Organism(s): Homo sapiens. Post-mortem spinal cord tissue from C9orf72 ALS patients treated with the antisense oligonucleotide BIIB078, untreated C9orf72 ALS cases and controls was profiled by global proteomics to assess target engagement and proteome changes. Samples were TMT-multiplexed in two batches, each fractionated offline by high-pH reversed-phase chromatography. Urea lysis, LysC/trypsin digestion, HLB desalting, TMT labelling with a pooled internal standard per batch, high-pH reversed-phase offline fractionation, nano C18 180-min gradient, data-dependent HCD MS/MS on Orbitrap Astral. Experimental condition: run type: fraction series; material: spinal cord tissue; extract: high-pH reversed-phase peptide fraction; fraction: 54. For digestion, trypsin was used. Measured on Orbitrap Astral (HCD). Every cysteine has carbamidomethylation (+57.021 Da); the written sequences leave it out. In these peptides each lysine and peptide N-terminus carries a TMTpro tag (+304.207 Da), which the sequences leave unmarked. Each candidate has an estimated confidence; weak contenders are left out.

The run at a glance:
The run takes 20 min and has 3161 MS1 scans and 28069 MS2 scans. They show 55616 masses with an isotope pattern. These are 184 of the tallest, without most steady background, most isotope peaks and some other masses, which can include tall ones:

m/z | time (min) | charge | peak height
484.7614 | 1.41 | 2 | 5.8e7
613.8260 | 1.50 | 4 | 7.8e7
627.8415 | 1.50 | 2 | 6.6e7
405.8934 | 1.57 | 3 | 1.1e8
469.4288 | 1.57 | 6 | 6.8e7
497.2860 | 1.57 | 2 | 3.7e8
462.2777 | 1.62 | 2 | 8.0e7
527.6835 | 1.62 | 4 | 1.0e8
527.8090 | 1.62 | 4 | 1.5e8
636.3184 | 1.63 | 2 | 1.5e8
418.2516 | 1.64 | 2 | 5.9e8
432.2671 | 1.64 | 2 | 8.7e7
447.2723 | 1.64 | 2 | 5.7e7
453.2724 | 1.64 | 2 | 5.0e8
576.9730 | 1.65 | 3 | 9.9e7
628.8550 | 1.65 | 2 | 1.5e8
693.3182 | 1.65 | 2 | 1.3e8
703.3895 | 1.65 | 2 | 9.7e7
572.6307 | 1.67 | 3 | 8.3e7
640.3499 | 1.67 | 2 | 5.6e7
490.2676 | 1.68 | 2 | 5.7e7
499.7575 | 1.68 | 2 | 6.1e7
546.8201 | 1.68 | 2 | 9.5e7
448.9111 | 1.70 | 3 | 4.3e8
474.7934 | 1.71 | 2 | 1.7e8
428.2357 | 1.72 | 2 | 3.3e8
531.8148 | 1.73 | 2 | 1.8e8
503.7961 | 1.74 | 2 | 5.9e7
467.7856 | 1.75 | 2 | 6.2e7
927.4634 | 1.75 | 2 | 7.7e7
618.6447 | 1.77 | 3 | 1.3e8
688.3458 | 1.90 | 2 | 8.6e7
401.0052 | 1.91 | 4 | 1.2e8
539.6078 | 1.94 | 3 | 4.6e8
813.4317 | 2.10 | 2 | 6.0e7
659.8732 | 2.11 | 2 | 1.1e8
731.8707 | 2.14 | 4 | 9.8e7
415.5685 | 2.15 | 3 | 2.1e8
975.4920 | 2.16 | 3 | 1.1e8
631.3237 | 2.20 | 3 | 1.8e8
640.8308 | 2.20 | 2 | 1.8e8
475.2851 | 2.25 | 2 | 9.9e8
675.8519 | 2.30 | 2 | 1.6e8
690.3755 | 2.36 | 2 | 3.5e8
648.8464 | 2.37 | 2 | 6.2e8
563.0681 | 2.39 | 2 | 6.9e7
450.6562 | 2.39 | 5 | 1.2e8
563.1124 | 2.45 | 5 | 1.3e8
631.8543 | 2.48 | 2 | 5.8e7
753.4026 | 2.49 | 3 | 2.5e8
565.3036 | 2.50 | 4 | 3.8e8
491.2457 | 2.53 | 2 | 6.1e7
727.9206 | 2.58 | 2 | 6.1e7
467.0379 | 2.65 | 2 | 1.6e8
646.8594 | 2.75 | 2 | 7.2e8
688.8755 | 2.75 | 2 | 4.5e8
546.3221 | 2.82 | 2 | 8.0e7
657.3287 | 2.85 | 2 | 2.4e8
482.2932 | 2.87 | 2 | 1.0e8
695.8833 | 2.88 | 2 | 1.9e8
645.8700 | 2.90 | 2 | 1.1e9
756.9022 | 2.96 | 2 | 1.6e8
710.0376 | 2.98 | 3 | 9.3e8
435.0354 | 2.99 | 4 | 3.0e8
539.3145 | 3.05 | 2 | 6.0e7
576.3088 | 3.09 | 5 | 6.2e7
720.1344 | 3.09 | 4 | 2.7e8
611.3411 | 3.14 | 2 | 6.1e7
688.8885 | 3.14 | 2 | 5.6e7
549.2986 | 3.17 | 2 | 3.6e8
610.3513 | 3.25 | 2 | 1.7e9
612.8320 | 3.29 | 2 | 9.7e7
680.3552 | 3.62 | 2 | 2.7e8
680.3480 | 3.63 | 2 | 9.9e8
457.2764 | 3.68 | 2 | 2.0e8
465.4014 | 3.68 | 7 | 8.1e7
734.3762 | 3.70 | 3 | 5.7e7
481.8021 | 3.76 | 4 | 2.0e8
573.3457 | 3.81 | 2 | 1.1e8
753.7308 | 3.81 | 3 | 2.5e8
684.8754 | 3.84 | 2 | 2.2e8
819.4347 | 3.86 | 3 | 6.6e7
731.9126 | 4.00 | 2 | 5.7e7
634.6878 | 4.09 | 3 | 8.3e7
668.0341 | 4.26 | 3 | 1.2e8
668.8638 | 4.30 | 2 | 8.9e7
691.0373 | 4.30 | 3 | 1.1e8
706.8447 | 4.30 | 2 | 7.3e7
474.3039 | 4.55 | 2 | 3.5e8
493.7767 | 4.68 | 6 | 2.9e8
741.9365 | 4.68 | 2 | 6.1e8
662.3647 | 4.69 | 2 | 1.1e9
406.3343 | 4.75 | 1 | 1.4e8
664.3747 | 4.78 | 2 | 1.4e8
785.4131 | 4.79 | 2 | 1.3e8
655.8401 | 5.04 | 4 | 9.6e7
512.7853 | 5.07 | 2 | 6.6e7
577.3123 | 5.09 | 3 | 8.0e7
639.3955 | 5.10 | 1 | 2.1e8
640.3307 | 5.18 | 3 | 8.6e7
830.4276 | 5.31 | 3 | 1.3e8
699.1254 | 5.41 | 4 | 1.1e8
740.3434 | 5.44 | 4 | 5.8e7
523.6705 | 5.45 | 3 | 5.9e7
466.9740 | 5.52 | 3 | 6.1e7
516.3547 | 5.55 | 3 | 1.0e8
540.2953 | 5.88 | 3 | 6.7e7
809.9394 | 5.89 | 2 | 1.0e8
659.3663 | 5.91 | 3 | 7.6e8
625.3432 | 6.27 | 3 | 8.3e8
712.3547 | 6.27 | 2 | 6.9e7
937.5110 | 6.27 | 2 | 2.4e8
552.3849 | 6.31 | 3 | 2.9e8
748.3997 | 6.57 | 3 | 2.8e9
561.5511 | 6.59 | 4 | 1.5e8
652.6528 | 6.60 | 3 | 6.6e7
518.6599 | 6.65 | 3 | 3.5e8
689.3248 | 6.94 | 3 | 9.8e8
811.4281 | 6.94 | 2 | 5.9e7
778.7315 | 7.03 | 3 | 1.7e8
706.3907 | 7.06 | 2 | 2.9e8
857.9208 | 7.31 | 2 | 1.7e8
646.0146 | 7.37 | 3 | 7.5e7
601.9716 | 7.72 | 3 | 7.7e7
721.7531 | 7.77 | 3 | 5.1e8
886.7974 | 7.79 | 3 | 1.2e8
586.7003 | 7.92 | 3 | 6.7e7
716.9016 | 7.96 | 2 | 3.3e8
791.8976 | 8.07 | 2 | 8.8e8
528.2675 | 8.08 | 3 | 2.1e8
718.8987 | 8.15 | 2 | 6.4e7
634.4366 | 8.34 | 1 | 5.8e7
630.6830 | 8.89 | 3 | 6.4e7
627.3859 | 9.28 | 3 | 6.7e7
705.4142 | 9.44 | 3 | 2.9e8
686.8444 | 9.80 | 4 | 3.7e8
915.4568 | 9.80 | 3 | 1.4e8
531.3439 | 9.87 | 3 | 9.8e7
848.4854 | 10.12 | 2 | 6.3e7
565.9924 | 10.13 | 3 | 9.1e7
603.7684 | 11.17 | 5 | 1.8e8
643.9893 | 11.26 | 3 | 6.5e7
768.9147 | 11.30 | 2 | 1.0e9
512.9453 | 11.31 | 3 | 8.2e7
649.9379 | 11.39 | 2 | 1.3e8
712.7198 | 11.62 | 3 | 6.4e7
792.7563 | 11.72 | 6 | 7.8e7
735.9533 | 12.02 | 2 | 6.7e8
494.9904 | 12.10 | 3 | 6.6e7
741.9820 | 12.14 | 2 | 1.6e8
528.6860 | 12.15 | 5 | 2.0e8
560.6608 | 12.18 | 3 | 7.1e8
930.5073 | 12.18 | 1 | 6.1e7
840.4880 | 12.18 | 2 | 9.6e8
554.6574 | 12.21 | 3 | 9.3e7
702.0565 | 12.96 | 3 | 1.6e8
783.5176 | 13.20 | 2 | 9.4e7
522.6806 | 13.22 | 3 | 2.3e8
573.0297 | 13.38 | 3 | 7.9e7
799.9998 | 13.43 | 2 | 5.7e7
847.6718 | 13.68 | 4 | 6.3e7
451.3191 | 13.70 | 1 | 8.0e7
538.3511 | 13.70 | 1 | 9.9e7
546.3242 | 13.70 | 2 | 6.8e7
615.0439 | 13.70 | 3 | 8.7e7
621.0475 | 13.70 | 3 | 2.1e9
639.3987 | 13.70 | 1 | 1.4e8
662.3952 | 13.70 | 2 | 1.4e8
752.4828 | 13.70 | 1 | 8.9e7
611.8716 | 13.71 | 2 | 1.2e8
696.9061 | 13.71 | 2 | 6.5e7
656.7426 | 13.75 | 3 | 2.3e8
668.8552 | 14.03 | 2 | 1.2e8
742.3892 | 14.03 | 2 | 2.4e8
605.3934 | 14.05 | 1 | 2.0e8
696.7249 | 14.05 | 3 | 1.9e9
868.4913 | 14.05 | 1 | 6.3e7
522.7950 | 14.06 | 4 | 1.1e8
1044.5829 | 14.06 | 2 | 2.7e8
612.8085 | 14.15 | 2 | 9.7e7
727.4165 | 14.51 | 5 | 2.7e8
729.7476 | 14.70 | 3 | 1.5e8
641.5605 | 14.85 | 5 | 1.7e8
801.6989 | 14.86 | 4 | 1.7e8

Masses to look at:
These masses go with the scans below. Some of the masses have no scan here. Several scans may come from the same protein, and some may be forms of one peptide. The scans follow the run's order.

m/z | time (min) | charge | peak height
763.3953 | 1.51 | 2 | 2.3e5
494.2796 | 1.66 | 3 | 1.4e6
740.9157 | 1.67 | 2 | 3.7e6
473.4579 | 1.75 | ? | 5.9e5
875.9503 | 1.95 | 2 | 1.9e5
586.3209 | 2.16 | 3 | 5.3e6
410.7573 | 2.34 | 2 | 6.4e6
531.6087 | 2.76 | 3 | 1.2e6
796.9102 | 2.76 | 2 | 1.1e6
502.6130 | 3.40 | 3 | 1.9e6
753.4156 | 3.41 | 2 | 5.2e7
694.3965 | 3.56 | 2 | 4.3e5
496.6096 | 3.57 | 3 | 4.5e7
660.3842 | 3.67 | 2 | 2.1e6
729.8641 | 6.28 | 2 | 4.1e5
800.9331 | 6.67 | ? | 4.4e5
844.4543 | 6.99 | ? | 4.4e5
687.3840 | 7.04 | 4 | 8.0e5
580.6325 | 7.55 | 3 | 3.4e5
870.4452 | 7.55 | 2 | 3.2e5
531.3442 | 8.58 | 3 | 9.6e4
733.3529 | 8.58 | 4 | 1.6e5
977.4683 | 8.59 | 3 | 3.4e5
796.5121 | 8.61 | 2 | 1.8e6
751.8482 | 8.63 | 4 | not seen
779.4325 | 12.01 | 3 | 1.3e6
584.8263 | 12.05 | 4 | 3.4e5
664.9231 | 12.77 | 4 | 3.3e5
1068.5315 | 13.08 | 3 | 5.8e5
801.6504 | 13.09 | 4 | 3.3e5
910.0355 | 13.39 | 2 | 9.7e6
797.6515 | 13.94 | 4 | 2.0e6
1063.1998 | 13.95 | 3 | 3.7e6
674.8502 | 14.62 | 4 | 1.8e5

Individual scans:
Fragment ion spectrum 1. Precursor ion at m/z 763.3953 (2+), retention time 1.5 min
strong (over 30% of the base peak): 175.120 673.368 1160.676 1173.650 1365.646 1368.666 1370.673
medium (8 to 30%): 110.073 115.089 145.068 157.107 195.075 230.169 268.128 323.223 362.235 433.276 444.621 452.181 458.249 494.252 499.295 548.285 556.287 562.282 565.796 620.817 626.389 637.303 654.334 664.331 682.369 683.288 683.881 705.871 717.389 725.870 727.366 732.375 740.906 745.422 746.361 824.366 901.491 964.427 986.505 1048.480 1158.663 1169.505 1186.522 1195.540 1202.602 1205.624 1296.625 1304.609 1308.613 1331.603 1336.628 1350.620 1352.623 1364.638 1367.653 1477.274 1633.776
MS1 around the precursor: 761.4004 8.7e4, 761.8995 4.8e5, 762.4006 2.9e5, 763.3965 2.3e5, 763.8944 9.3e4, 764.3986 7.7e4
Peptide call: GHMLENHVER - 90%
From: Inter-alpha-trypsin inhibitor heavy chain H1 (ITIH1, P19827)
Interpreted peaks: y1 = 175.120, b6 = 986.505, imm(H) = 110.073, b2 = 499.295, b7++ = 562.282, y1-H2O = 157.107, b8-NH3 = 1205.624, y5 = 654.334, y5-NH3 = 637.303, b1 = 362.235

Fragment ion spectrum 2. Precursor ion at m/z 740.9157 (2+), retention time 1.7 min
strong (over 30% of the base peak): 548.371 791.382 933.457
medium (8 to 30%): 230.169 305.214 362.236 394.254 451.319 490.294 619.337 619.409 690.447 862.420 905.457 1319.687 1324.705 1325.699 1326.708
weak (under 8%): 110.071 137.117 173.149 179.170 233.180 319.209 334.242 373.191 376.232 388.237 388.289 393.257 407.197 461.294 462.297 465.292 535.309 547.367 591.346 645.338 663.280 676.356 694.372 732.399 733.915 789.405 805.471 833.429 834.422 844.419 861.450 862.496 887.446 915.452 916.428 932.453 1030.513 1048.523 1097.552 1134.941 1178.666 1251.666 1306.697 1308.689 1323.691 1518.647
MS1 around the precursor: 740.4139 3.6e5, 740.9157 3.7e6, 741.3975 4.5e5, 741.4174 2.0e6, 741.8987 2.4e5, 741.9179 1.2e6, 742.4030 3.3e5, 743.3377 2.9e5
Peptide call: GQEGDAAPK - 99%
From: Periaxin (PRX, Q9BXM0)
Interpreted peaks: y2 = 548.371, b5 = 791.382, b7 = 933.457, b6 = 862.420, y4 = 690.447, y3 = 619.409, b2 = 490.294, b3 = 619.337, whole tag = 305.214, b1 = 362.236, y1 = 451.319, a7 = 905.457, y6 = 862.496, parent-NH3++ = 732.399, b4 = 676.356, a3 = 591.346, b7-NH3 = 916.428, a2 = 462.297, b6-H2O = 844.419, a6 = 834.422, b8 = 1030.513, b7-H2O = 915.452, a1 = 334.242, y5 = 805.471

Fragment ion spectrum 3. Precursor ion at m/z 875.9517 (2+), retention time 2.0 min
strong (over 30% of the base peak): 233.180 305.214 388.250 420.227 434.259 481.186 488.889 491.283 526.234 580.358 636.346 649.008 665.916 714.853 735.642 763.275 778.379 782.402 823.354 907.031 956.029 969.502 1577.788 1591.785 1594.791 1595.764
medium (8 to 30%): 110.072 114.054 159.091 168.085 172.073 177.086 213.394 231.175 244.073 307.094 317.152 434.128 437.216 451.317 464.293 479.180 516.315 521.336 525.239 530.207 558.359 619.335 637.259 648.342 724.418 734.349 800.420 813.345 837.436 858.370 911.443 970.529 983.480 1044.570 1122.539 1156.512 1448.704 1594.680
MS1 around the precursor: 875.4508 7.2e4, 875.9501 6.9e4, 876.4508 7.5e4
Peptide call: EGQYEAACSK - 90%
From: Intraflagellar transport protein 70B (IFT70B, Q8N4P2) (or a close relative)
Interpreted peaks: y6 = 969.502, whole tag = 305.214, b1 = 434.259, b2 = 491.283, b4 = 782.402, b3 = 619.335, b5 = 911.443, y1 = 451.317

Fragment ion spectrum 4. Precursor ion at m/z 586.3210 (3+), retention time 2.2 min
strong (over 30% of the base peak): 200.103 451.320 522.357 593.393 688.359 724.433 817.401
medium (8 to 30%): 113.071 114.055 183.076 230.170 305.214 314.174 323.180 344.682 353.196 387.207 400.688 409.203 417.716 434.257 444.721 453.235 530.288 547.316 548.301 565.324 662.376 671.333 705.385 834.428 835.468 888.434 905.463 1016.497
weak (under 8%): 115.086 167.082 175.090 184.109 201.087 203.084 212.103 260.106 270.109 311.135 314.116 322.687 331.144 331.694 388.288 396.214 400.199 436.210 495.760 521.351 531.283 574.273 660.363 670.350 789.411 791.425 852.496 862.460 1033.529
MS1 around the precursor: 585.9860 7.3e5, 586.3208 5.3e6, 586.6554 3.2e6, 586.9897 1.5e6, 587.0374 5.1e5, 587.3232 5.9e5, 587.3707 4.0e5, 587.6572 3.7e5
Peptide call: ENR(cit)EAQMAAK - 90%
From: Stathmin (STMN1, P16949)
Interpreted peaks: y2 = 522.357, y3 = 593.393, y1 = 451.320, b4-NH3 = 817.401, b3-NH3 = 688.359, y4 = 724.433, AQ internal = 200.103, b3-NH3++ = 344.682, b2 = 548.301, b1 = 434.257, b4 = 834.428, b4-NH3++ = 409.203, b5 = 905.463, b5-NH3++ = 444.721, b5-NH3 = 888.434, b3++ = 353.196, b6-NH3 = 1016.497, b5++ = 453.235, b4++ = 417.716, EA-H2O internal = 183.076, whole tag = 305.214, y5-NH3 = 835.468, b3 = 705.385, b2-H2O = 530.288, MA-CO internal = 175.090, EA internal = 201.087, MA internal = 203.084, b6 = 1033.529, AQM internal = 331.144, b7-NH3++ = 574.273, QM internal = 260.106, y5 = 852.496

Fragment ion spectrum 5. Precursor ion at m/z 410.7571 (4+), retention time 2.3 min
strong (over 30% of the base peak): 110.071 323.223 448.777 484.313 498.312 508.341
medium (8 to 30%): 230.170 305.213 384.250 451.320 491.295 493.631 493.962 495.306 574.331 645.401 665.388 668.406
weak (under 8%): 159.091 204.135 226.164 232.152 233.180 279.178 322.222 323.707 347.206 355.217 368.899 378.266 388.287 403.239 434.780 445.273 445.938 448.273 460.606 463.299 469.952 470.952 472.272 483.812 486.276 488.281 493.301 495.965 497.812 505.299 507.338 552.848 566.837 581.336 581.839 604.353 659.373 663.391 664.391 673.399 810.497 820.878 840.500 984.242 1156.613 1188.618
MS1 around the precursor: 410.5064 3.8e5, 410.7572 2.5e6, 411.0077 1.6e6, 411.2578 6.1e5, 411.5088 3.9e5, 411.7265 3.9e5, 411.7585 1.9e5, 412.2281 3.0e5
Peptide call: not identified

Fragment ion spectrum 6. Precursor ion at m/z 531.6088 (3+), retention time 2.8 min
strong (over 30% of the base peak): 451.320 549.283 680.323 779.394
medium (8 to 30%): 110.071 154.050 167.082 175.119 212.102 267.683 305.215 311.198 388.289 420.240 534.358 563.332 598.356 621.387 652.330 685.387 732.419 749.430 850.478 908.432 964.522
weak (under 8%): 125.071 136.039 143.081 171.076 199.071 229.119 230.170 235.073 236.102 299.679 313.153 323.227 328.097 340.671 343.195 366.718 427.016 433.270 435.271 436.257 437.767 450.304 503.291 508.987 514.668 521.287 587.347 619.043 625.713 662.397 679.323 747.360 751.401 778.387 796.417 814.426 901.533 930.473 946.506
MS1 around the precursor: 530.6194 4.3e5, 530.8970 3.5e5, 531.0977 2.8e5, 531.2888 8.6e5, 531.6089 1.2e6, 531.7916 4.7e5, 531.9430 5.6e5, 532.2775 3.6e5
Peptide call: DEMVESM(ox)K - 99%
From: 14-3-3 protein epsilon (YWHAE, P62258)
Interpreted peaks: b3 = 680.323, b2 = 549.283, y1 = 451.320, b4 = 779.394, y2-CH4SO++ = 267.683, y3-CH4SO = 621.387, y3-CH4SO++ = 311.198, b1 = 420.240, a3 = 652.330, b5 = 908.432, whole tag = 305.215, y2-CH4SO = 534.358, y3 = 685.387, y2 = 598.356, y2++ = 299.679, y4 = 814.426, a2 = 521.287, VE internal = 229.119, a4 = 751.401, y3++ = 343.195, SM(ox) internal = 235.073, y4-H2O = 796.417

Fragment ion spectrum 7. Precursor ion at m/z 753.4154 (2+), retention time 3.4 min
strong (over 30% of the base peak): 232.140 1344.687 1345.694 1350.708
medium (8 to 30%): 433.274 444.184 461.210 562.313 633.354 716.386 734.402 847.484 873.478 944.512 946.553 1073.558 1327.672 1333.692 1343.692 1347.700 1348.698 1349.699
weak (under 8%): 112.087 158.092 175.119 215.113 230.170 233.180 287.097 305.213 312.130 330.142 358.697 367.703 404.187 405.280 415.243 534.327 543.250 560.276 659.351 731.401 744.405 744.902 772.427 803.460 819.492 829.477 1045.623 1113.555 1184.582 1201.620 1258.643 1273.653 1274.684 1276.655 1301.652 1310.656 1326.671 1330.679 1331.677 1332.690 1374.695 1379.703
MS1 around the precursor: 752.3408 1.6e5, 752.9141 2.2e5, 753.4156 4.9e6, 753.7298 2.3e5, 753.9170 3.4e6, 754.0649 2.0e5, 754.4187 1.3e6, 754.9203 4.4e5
Peptide call: QEATLVVGGDGR - 99%
From: Phosphoglucomutase-1 (PGM1, P36871)
Interpreted peaks: y2 = 232.140, y10 = 944.512, b5 = 847.484, b4 = 734.402, b1 = 433.274, y5 = 461.210, y11 = 1073.558, b6 = 946.553, b2 = 562.313, b3 = 633.354, b4-H2O = 716.386, y9 = 873.478, y5-NH3 = 444.184, y1 = 175.119, y6 = 560.276, imm(R-NH3) = 112.087, y7 = 659.351, y1-NH3 = 158.092, y8 = 772.427, b7 = 1045.623, b10 = 1274.684, a1 = 405.280, whole tag = 305.213, y6-NH3 = 543.250, y4 = 404.187, a5 = 819.492, b5-H2O = 829.477, parent-NH3++ = 744.902, y2-NH3 = 215.113, a2 = 534.327, parent-H2O++ = 744.405, y3-NH3 = 330.142, GGDG internal = 287.097

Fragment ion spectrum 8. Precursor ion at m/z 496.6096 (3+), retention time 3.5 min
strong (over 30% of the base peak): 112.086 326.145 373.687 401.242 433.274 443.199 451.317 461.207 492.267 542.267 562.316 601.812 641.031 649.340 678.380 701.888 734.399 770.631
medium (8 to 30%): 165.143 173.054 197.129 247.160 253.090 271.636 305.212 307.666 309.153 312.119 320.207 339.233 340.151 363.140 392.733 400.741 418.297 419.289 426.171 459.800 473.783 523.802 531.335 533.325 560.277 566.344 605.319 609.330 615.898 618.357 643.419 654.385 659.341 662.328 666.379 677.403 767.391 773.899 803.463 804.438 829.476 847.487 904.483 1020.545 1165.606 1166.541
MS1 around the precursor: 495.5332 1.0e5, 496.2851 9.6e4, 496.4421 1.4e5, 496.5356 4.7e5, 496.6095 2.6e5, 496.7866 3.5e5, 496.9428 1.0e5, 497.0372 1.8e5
Peptide call: no reliable match

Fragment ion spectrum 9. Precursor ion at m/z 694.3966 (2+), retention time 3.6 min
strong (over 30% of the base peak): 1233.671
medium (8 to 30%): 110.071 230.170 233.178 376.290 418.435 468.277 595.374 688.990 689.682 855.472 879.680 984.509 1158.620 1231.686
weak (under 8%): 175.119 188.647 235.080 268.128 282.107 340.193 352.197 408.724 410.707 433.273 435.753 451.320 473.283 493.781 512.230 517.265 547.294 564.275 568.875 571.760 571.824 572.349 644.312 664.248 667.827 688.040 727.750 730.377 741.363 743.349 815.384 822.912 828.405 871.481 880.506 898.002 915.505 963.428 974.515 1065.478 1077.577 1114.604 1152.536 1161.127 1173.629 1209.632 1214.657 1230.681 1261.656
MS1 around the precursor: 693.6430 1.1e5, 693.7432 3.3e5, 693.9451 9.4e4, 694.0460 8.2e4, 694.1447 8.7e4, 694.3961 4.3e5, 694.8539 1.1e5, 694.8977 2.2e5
Peptide call: VEGPEVAAGVR - 90%
From: Periaxin (PRX, Q9BXM0)
Interpreted peaks: y9 = 855.472, y10 = 984.509, a1 = 376.290, y1 = 175.119, y6 = 572.349, y5 = 473.283, b9 = 1114.604, b6 = 915.505

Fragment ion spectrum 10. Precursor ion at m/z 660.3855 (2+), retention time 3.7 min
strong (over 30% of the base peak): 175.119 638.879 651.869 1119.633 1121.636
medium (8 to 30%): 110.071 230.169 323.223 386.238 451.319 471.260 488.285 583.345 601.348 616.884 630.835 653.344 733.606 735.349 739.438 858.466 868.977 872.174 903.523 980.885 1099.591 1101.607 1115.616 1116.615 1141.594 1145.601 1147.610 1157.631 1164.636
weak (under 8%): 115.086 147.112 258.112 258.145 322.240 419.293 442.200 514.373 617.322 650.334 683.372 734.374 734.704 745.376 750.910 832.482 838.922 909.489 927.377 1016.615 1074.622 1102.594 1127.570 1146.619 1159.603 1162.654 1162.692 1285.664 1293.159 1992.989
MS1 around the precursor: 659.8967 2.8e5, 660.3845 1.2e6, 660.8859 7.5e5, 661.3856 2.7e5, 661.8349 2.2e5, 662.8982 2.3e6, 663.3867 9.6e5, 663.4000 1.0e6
Peptide call: R(cit)LQEALER - 90%
From: Caldesmon (CALD1, Q05682)
Interpreted peaks: parent-NH3++ = 651.869, y1 = 175.119, y4 = 488.285, y4-NH3 = 471.260, y7 = 858.466, b5 = 903.523, b4 = 832.482, b6 = 1016.615, y6 = 745.376, y5 = 617.322

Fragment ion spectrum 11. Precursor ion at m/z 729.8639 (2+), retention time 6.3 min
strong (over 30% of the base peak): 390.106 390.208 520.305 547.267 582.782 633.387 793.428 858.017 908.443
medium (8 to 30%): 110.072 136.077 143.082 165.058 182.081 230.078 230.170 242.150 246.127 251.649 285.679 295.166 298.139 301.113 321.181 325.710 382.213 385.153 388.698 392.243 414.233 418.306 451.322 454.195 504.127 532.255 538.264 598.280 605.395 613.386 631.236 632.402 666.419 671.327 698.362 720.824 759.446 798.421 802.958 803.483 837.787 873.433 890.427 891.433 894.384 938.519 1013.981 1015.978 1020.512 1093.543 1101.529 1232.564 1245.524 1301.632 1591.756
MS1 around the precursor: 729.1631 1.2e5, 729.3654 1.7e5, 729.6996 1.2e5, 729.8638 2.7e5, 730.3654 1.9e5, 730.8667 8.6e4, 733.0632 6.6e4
Peptide call: SQICDNAALY - 99%
From: Exportin-2 (CSE1L, P55060)
Interpreted peaks: b3 = 633.387, b5 = 908.443, b2 = 520.305, CDN internal = 390.106, b4 = 793.428, a3 = 605.395, y2 = 295.166, b5-NH3 = 891.433, imm(Y) = 136.077, y1 = 182.081, DNA internal = 301.113, b1 = 392.243, b5-H2O = 890.427, b7 = 1093.543

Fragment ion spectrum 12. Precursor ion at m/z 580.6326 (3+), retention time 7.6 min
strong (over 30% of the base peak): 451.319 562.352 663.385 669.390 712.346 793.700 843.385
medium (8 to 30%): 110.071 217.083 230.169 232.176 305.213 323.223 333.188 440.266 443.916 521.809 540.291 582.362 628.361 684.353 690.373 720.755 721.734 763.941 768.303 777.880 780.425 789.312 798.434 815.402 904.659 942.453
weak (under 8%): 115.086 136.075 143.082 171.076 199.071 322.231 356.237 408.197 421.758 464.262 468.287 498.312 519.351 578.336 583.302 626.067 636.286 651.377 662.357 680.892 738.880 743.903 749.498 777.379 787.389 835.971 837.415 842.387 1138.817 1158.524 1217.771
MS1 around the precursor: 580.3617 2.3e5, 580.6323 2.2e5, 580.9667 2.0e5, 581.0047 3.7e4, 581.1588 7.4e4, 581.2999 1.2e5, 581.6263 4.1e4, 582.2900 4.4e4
Peptide call: YDEMVESMK - 99%
From: 14-3-3 protein epsilon (YWHAE, P62258)
Interpreted peaks: b3 = 712.346, b4 = 843.385, y1 = 451.319, y3 = 669.390, y4 = 798.434, a3 = 684.353, whole tag = 305.213, y2 = 582.362, y4-H2O = 780.425, b5 = 942.453, ES internal = 217.083, b2 = 583.302, ES-H2O internal = 199.071, b7 = 1158.524, y3-H2O = 651.377, imm(Y) = 136.075

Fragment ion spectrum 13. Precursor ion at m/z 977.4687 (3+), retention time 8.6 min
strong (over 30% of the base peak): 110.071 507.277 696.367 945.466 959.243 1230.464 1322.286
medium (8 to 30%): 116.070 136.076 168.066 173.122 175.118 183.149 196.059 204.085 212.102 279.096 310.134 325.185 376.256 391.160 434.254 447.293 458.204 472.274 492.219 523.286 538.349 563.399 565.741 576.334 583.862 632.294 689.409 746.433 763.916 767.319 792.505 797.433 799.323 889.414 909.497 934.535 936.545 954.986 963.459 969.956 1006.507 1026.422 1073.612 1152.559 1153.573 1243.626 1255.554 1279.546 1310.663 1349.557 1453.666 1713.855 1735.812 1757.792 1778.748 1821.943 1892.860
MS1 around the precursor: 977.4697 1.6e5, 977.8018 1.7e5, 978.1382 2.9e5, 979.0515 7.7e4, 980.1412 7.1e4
Peptide call: AAEIGYEDPINPTYEATNAMYHR - 99%
From: Proline dehydrogenase 1, mitochondrial (PRODH, O43272)
Interpreted peaks: imm(H) = 110.071, imm(Y) = 136.076, b2 = 447.293, b6 = 909.497, b5 = 746.433, b4 = 689.409, b3 = 576.334, b8 = 1153.573, y1 = 175.118, y8 = 963.459, PINPT internal = 523.286, y10 = 1255.554, PIN internal = 325.185, y16 = 1892.860, b1 = 376.256, y15++ = 889.414, y12 = 1453.666

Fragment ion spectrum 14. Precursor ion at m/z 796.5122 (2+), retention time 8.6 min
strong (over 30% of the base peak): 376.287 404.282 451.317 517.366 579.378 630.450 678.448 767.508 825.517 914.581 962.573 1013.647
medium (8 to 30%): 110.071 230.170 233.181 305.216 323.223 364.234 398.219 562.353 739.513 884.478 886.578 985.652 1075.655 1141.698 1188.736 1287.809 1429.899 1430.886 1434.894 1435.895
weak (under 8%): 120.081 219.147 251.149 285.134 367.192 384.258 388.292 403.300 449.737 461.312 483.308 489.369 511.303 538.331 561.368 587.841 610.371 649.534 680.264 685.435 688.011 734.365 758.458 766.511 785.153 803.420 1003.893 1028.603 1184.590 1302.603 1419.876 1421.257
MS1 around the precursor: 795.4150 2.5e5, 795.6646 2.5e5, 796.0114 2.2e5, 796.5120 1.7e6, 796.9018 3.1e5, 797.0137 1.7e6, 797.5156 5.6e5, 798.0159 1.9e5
Peptide call: VLLHFVQK - 99%
From: Prostamide/prostaglandin F synthase (PRXL2B, Q8TBF2)
Interpreted peaks: b2 = 517.366, b1 = 404.282, b3 = 630.450, y5 = 962.573, y2 = 579.378, b4 = 767.508, y1 = 451.317, y4 = 825.517, y3 = 678.448, a1 = 376.287, b6 = 1013.647, b5 = 914.581, whole tag = 305.216, a4 = 739.513, a5 = 886.578, y6 = 1075.655, y7 = 1188.736, imm(H) = 110.071, b7 = 1141.698, y2-NH3 = 562.353, LLH internal = 364.234, a6 = 985.652, LHF internal = 398.219, y2-H2O = 561.368, LLHF internal = 511.303, LH internal = 251.149, y6++ = 538.331, HF internal = 285.134, a2 = 489.369, imm(F) = 120.081, b4++ = 384.258

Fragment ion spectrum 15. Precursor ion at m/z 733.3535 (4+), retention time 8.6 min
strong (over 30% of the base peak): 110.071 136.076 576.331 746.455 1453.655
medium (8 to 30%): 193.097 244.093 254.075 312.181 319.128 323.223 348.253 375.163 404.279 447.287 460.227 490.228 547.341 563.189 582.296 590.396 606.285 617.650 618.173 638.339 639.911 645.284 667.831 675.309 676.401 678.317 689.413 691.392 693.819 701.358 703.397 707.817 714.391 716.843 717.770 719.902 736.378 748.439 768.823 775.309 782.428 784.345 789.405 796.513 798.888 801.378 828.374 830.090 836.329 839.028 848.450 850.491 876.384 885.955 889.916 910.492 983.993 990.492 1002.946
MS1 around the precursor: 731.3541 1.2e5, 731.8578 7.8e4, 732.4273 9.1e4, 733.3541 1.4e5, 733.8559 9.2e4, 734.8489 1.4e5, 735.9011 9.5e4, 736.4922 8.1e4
Same neutral mass as scan 13, at another charge and at about the same time. Shared peaks include that scan's b2, b3, b4 and y12.
Peptide call: AAEIGYEDPINPTYEATNAMYHR - 90%
From: Proline dehydrogenase 1, mitochondrial (PRODH, O43272)
Interpreted peaks: b3 = 576.331, imm(Y) = 136.076, y12 = 1453.655, imm(H) = 110.071, y17-NH3++ = 1002.946, b4 = 689.413, a1 = 348.253, y2 = 312.181, b2 = 447.287, y13++ = 784.345, y4 = 606.285

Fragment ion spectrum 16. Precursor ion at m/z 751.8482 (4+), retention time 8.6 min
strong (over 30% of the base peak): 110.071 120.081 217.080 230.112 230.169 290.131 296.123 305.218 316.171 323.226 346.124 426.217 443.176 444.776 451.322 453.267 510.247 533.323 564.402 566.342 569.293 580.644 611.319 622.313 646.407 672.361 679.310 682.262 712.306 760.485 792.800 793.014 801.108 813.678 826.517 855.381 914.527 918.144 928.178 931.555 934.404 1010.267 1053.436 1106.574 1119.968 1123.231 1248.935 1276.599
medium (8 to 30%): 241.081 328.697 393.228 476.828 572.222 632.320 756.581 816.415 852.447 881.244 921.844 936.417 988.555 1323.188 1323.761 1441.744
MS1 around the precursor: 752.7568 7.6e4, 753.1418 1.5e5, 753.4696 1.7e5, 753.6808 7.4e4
Peptide call: unidentified

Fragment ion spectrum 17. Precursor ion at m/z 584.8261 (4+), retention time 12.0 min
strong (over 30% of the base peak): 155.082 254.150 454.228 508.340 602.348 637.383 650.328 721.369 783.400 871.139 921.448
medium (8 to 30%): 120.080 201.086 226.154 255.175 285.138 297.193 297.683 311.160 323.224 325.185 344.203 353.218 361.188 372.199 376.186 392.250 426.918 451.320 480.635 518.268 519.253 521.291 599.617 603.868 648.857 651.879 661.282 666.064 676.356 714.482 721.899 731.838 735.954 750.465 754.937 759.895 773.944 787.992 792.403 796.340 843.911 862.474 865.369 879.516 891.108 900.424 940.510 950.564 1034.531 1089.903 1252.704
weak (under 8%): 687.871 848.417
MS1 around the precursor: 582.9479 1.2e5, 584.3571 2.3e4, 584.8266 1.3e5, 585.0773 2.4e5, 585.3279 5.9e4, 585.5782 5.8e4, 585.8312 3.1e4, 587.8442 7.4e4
Peptide call: DTEAAELVPGVAELEGK - 99%
From: Periaxin (PRX, Q9BXM0)
Interpreted peaks: y2 = 508.340, b6 = 921.448, y3 = 637.383, b3 = 650.328, y9++ = 602.348, b4 = 721.369, PGVAE internal = 454.228, VPG internal = 254.150, PG internal = 155.082, EA internal = 201.086, y4 = 750.465, y10++ = 651.879, PGVA internal = 325.185, b7 = 1034.531, y1 = 451.320, b2 = 521.291, y5 = 879.516, b5 = 792.403, y5-NH3 = 862.474, a1 = 392.250, VPGV internal = 353.218

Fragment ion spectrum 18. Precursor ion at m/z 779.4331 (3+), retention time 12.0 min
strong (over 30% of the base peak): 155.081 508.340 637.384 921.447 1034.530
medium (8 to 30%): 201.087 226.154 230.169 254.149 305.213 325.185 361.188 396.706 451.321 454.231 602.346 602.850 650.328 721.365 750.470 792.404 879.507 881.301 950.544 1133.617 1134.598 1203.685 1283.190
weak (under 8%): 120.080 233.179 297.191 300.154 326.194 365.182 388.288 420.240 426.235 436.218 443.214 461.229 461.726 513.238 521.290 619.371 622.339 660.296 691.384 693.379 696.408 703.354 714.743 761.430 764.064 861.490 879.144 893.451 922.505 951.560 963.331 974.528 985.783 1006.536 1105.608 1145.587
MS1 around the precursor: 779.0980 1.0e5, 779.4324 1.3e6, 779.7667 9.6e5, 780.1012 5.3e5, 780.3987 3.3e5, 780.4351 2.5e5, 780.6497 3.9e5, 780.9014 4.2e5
Same neutral mass as scan 17, at another charge and at about the same time. Shared peaks include that scan's b6, b7, y1, y2, y3, y4, y5 and y9++.
Peptide call: DTEAAELVPGVAELEGK - 99%
From: Periaxin (PRX, Q9BXM0)
Interpreted peaks: b6 = 921.447, y2 = 508.340, b7 = 1034.530, y3 = 637.384, PG internal = 155.081, VPG internal = 254.149, b4 = 721.365, b5 = 792.404, b3 = 650.328, PGVA internal = 325.185, PGVAE internal = 454.231, y4 = 750.470, y9 = 1203.685, y1 = 451.321, y5 = 879.507, EA internal = 201.087, y9++ iso1 = 602.850, whole tag = 305.213, y9++ = 602.346, y6 = 950.544, a6 = 893.451, b4-H2O = 703.354, b1 = 420.240, a7 = 1006.536, VAE internal = 300.154, y5-H2O = 861.490, b2 = 521.290, a3 = 622.339, AELE internal = 443.214, y3-H2O = 619.371

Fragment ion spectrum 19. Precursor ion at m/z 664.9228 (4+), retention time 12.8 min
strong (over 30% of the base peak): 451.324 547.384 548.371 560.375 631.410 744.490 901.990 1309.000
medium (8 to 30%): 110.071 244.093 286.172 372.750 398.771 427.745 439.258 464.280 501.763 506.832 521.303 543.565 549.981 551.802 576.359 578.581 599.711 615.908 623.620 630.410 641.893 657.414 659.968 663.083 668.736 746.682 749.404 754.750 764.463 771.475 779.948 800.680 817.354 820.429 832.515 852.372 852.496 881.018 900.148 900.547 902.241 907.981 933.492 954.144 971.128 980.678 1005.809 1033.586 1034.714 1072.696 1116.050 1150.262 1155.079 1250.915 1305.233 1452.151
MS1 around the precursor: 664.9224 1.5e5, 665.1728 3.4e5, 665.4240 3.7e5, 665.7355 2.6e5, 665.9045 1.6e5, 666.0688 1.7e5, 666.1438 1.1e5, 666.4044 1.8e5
Peptide call: LAAAILGGVDQIHIKPK - 99%
From: RNA 2'-O-methyltransferase FBLL1 (FBLL1, A6NHQ2)
Interpreted peaks: b4 = 631.410, y2 = 548.371, b5 = 744.490, y4++ = 547.384, y1 = 451.324, b3 = 560.375, y11++ = 900.547, y5++ = 615.908, imm(H) = 110.071, y3 = 980.678

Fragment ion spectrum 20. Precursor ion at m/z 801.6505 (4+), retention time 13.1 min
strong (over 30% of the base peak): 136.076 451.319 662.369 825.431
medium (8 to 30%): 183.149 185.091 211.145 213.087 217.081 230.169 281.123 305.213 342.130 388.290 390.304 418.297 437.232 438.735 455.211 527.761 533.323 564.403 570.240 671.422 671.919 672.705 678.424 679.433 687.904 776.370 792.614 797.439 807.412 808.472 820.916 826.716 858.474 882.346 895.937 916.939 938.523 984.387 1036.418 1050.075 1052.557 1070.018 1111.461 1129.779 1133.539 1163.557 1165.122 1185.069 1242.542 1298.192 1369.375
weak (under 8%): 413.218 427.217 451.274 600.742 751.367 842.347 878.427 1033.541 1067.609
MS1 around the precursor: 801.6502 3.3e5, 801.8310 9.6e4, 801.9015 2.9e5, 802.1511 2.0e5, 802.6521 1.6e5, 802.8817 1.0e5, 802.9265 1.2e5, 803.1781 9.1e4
Peptide call: LDEYLNSPLPDEIDENSM(ox)EDIK - 90%
From: Chloride intracellular channel protein 4 (CLIC4, Q9Y696)
Interpreted peaks: y1 = 451.319, b4 = 825.431, b3 = 662.369, imm(Y) = 136.076, y2 = 564.403, b5 = 938.523, a4 = 797.439, y3 = 679.433, PDE internal = 342.130, PL-CO internal = 183.149, b1 = 418.297, b4-H2O = 807.412, whole tag = 305.213, y4 = 808.472, a1 = 390.304, PL internal = 211.145, SP internal = 185.091, b2 = 533.323, b6 = 1052.557, PD internal = 213.087, PDEID internal = 570.240, LPDE internal = 455.211, y17++ = 1133.539

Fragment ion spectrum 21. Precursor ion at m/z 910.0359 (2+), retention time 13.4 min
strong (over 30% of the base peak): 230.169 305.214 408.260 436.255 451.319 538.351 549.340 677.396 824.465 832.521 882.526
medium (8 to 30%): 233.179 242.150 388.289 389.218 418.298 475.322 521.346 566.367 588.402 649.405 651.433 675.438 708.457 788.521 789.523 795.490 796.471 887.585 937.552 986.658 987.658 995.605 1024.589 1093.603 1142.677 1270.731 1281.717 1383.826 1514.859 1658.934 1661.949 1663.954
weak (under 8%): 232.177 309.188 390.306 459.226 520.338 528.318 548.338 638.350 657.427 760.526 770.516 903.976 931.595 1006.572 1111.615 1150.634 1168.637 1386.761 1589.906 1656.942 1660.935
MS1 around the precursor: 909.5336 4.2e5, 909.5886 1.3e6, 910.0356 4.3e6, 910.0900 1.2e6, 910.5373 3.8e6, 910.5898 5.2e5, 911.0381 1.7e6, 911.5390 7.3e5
Peptide call: MLYQTINLSK - 30% or MLYQTINSLK - 25% or MLQYTINSLK - 15%
Interpreted peaks (best match): b1 = 436.255, y2 = 538.351, b2 = 549.340, y1 = 451.319, whole tag = 305.214, a1 = 408.260, y3 = 651.433, b8 = 1281.717, a2 = 521.346, y8 = 1270.731, y9 = 1383.826, b7 = 1168.637, y2-H2O = 520.338

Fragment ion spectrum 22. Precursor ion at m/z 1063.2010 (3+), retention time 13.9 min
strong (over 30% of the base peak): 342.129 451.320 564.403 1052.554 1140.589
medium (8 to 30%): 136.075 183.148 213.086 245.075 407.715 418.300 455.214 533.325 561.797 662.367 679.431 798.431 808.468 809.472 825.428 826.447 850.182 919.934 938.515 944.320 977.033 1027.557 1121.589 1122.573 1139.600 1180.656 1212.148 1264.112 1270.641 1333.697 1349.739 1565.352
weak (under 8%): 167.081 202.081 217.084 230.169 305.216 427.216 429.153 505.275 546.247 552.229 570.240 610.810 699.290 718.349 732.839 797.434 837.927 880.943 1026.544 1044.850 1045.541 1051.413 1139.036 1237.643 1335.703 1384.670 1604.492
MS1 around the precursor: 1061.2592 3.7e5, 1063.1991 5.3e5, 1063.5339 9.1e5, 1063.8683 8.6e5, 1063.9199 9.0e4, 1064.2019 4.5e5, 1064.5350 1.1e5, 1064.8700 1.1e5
Compared with scan 20, this peptide measures about 15.99 Da lighter. Recurring here: that scan's b3, b4, b5, b6, y1, y2, y3 and y4.
Peptide call: LDEYLNSPLPDEIDENSMEDIK - 99%
From: Chloride intracellular channel protein 4 (CLIC4, Q9Y696)
Interpreted peaks: y1 = 451.320, PDE internal = 342.129, y7 = 1140.589, y2 = 564.403, b6 = 1052.554, b3 = 662.367, b7 = 1139.600, b5 = 938.515, b4 = 825.428, y3 = 679.431, PD internal = 213.086, b9 = 1349.739, y7-H2O++ = 561.797, LPDE internal = 455.214, b2 = 533.325, y4 = 808.468, imm(Y) = 136.075, b1 = 418.300, b7-H2O = 1121.589, DE internal = 245.075, y13++ = 919.934, b7-NH3 = 1122.573, y6 = 1026.544, whole tag = 305.216, a4 = 797.434, PDEID internal = 570.240, y9 = 1384.670, DE-CO internal = 217.084, NS internal = 202.081

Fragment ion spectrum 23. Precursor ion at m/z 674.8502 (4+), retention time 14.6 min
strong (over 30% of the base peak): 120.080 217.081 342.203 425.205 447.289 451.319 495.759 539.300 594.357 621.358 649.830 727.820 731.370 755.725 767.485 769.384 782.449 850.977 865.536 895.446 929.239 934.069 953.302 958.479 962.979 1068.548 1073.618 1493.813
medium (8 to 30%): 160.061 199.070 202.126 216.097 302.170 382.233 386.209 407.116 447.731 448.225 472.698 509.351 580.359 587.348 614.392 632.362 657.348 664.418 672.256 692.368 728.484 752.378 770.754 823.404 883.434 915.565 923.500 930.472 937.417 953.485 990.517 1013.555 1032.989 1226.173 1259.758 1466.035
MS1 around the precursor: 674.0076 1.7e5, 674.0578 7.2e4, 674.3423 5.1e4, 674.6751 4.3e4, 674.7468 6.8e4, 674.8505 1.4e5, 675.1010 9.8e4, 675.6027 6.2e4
Peptide call: AAFDDAIAELDTLSEESYK - 90%
From: 14-3-3 protein epsilon (YWHAE, P62258)
Interpreted peaks: y1 = 451.319, b3 = 594.357, b2 = 447.289, y3-H2O++ = 342.203, b6 = 895.446, imm(F) = 120.080, b7-H2O = 990.517

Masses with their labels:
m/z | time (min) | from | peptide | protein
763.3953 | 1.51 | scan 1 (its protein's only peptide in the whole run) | GHMLENHVER | ITIH1 (rests on one peptide)
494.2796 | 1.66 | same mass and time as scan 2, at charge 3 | GQEGDAAPK | PRX
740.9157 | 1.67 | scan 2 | GQEGDAAPK | PRX
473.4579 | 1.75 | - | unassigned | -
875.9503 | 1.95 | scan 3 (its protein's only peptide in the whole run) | EGQYEAACSK | IFT70B (or a close relative) (rests on one peptide)
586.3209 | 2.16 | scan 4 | ENR(cit)EAQMAAK | STMN1
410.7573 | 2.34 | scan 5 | unassigned | -
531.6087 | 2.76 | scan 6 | DEMVESM(ox)K | YWHAE
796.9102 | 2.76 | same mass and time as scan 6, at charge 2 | DEMVESM(ox)K | YWHAE
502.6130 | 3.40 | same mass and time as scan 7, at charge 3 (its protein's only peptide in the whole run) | QEATLVVGGDGR | PGM1 (rests on one peptide)
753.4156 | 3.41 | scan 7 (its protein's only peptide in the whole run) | QEATLVVGGDGR | PGM1 (rests on one peptide)
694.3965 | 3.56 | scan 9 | VEGPEVAAGVR | PRX
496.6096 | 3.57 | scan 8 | unassigned | -
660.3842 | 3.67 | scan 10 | R(cit)LQEALER | CALD1
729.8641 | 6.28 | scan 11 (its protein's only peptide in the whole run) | SQICDNAALY | CSE1L (rests on one peptide)
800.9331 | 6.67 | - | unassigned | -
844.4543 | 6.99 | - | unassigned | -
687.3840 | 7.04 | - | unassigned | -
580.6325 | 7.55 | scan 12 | YDEMVESMK | YWHAE
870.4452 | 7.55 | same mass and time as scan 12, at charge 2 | YDEMVESMK | YWHAE
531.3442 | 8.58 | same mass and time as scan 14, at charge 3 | VLLHFVQK | PRXL2B
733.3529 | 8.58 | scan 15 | AAEIGYEDPINPTYEATNAMYHR | PRODH
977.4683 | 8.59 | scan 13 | AAEIGYEDPINPTYEATNAMYHR | PRODH
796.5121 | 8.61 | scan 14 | VLLHFVQK | PRXL2B
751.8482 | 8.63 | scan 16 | unassigned | -
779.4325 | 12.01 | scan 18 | DTEAAELVPGVAELEGK | PRX
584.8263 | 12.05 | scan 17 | DTEAAELVPGVAELEGK | PRX
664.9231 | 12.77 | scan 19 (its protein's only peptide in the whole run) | LAAAILGGVDQIHIKPK | FBLL1 (rests on one peptide)
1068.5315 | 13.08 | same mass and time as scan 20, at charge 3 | LDEYLNSPLPDEIDENSM(ox)EDIK | CLIC4
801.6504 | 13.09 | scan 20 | LDEYLNSPLPDEIDENSM(ox)EDIK | CLIC4
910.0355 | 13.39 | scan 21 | MLYQTINLSK (only a guess) | -
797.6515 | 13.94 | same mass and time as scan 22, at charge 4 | LDEYLNSPLPDEIDENSMEDIK | CLIC4
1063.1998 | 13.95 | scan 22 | LDEYLNSPLPDEIDENSMEDIK | CLIC4
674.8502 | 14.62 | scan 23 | AAFDDAIAELDTLSEESYK | YWHAE

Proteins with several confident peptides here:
- Scans 2, 9, 17 and 18: 3 peptides of Periaxin (PRX, Q9BXM0). These scans cover residues 882-892, 1032-1048 and 1392-1400 of its 1461 residues.
- Scans 6, 12 and 23: 3 peptides of 14-3-3 protein epsilon (YWHAE, P62258). These scans cover residues 20-28 and 197-215 of its 255 residues.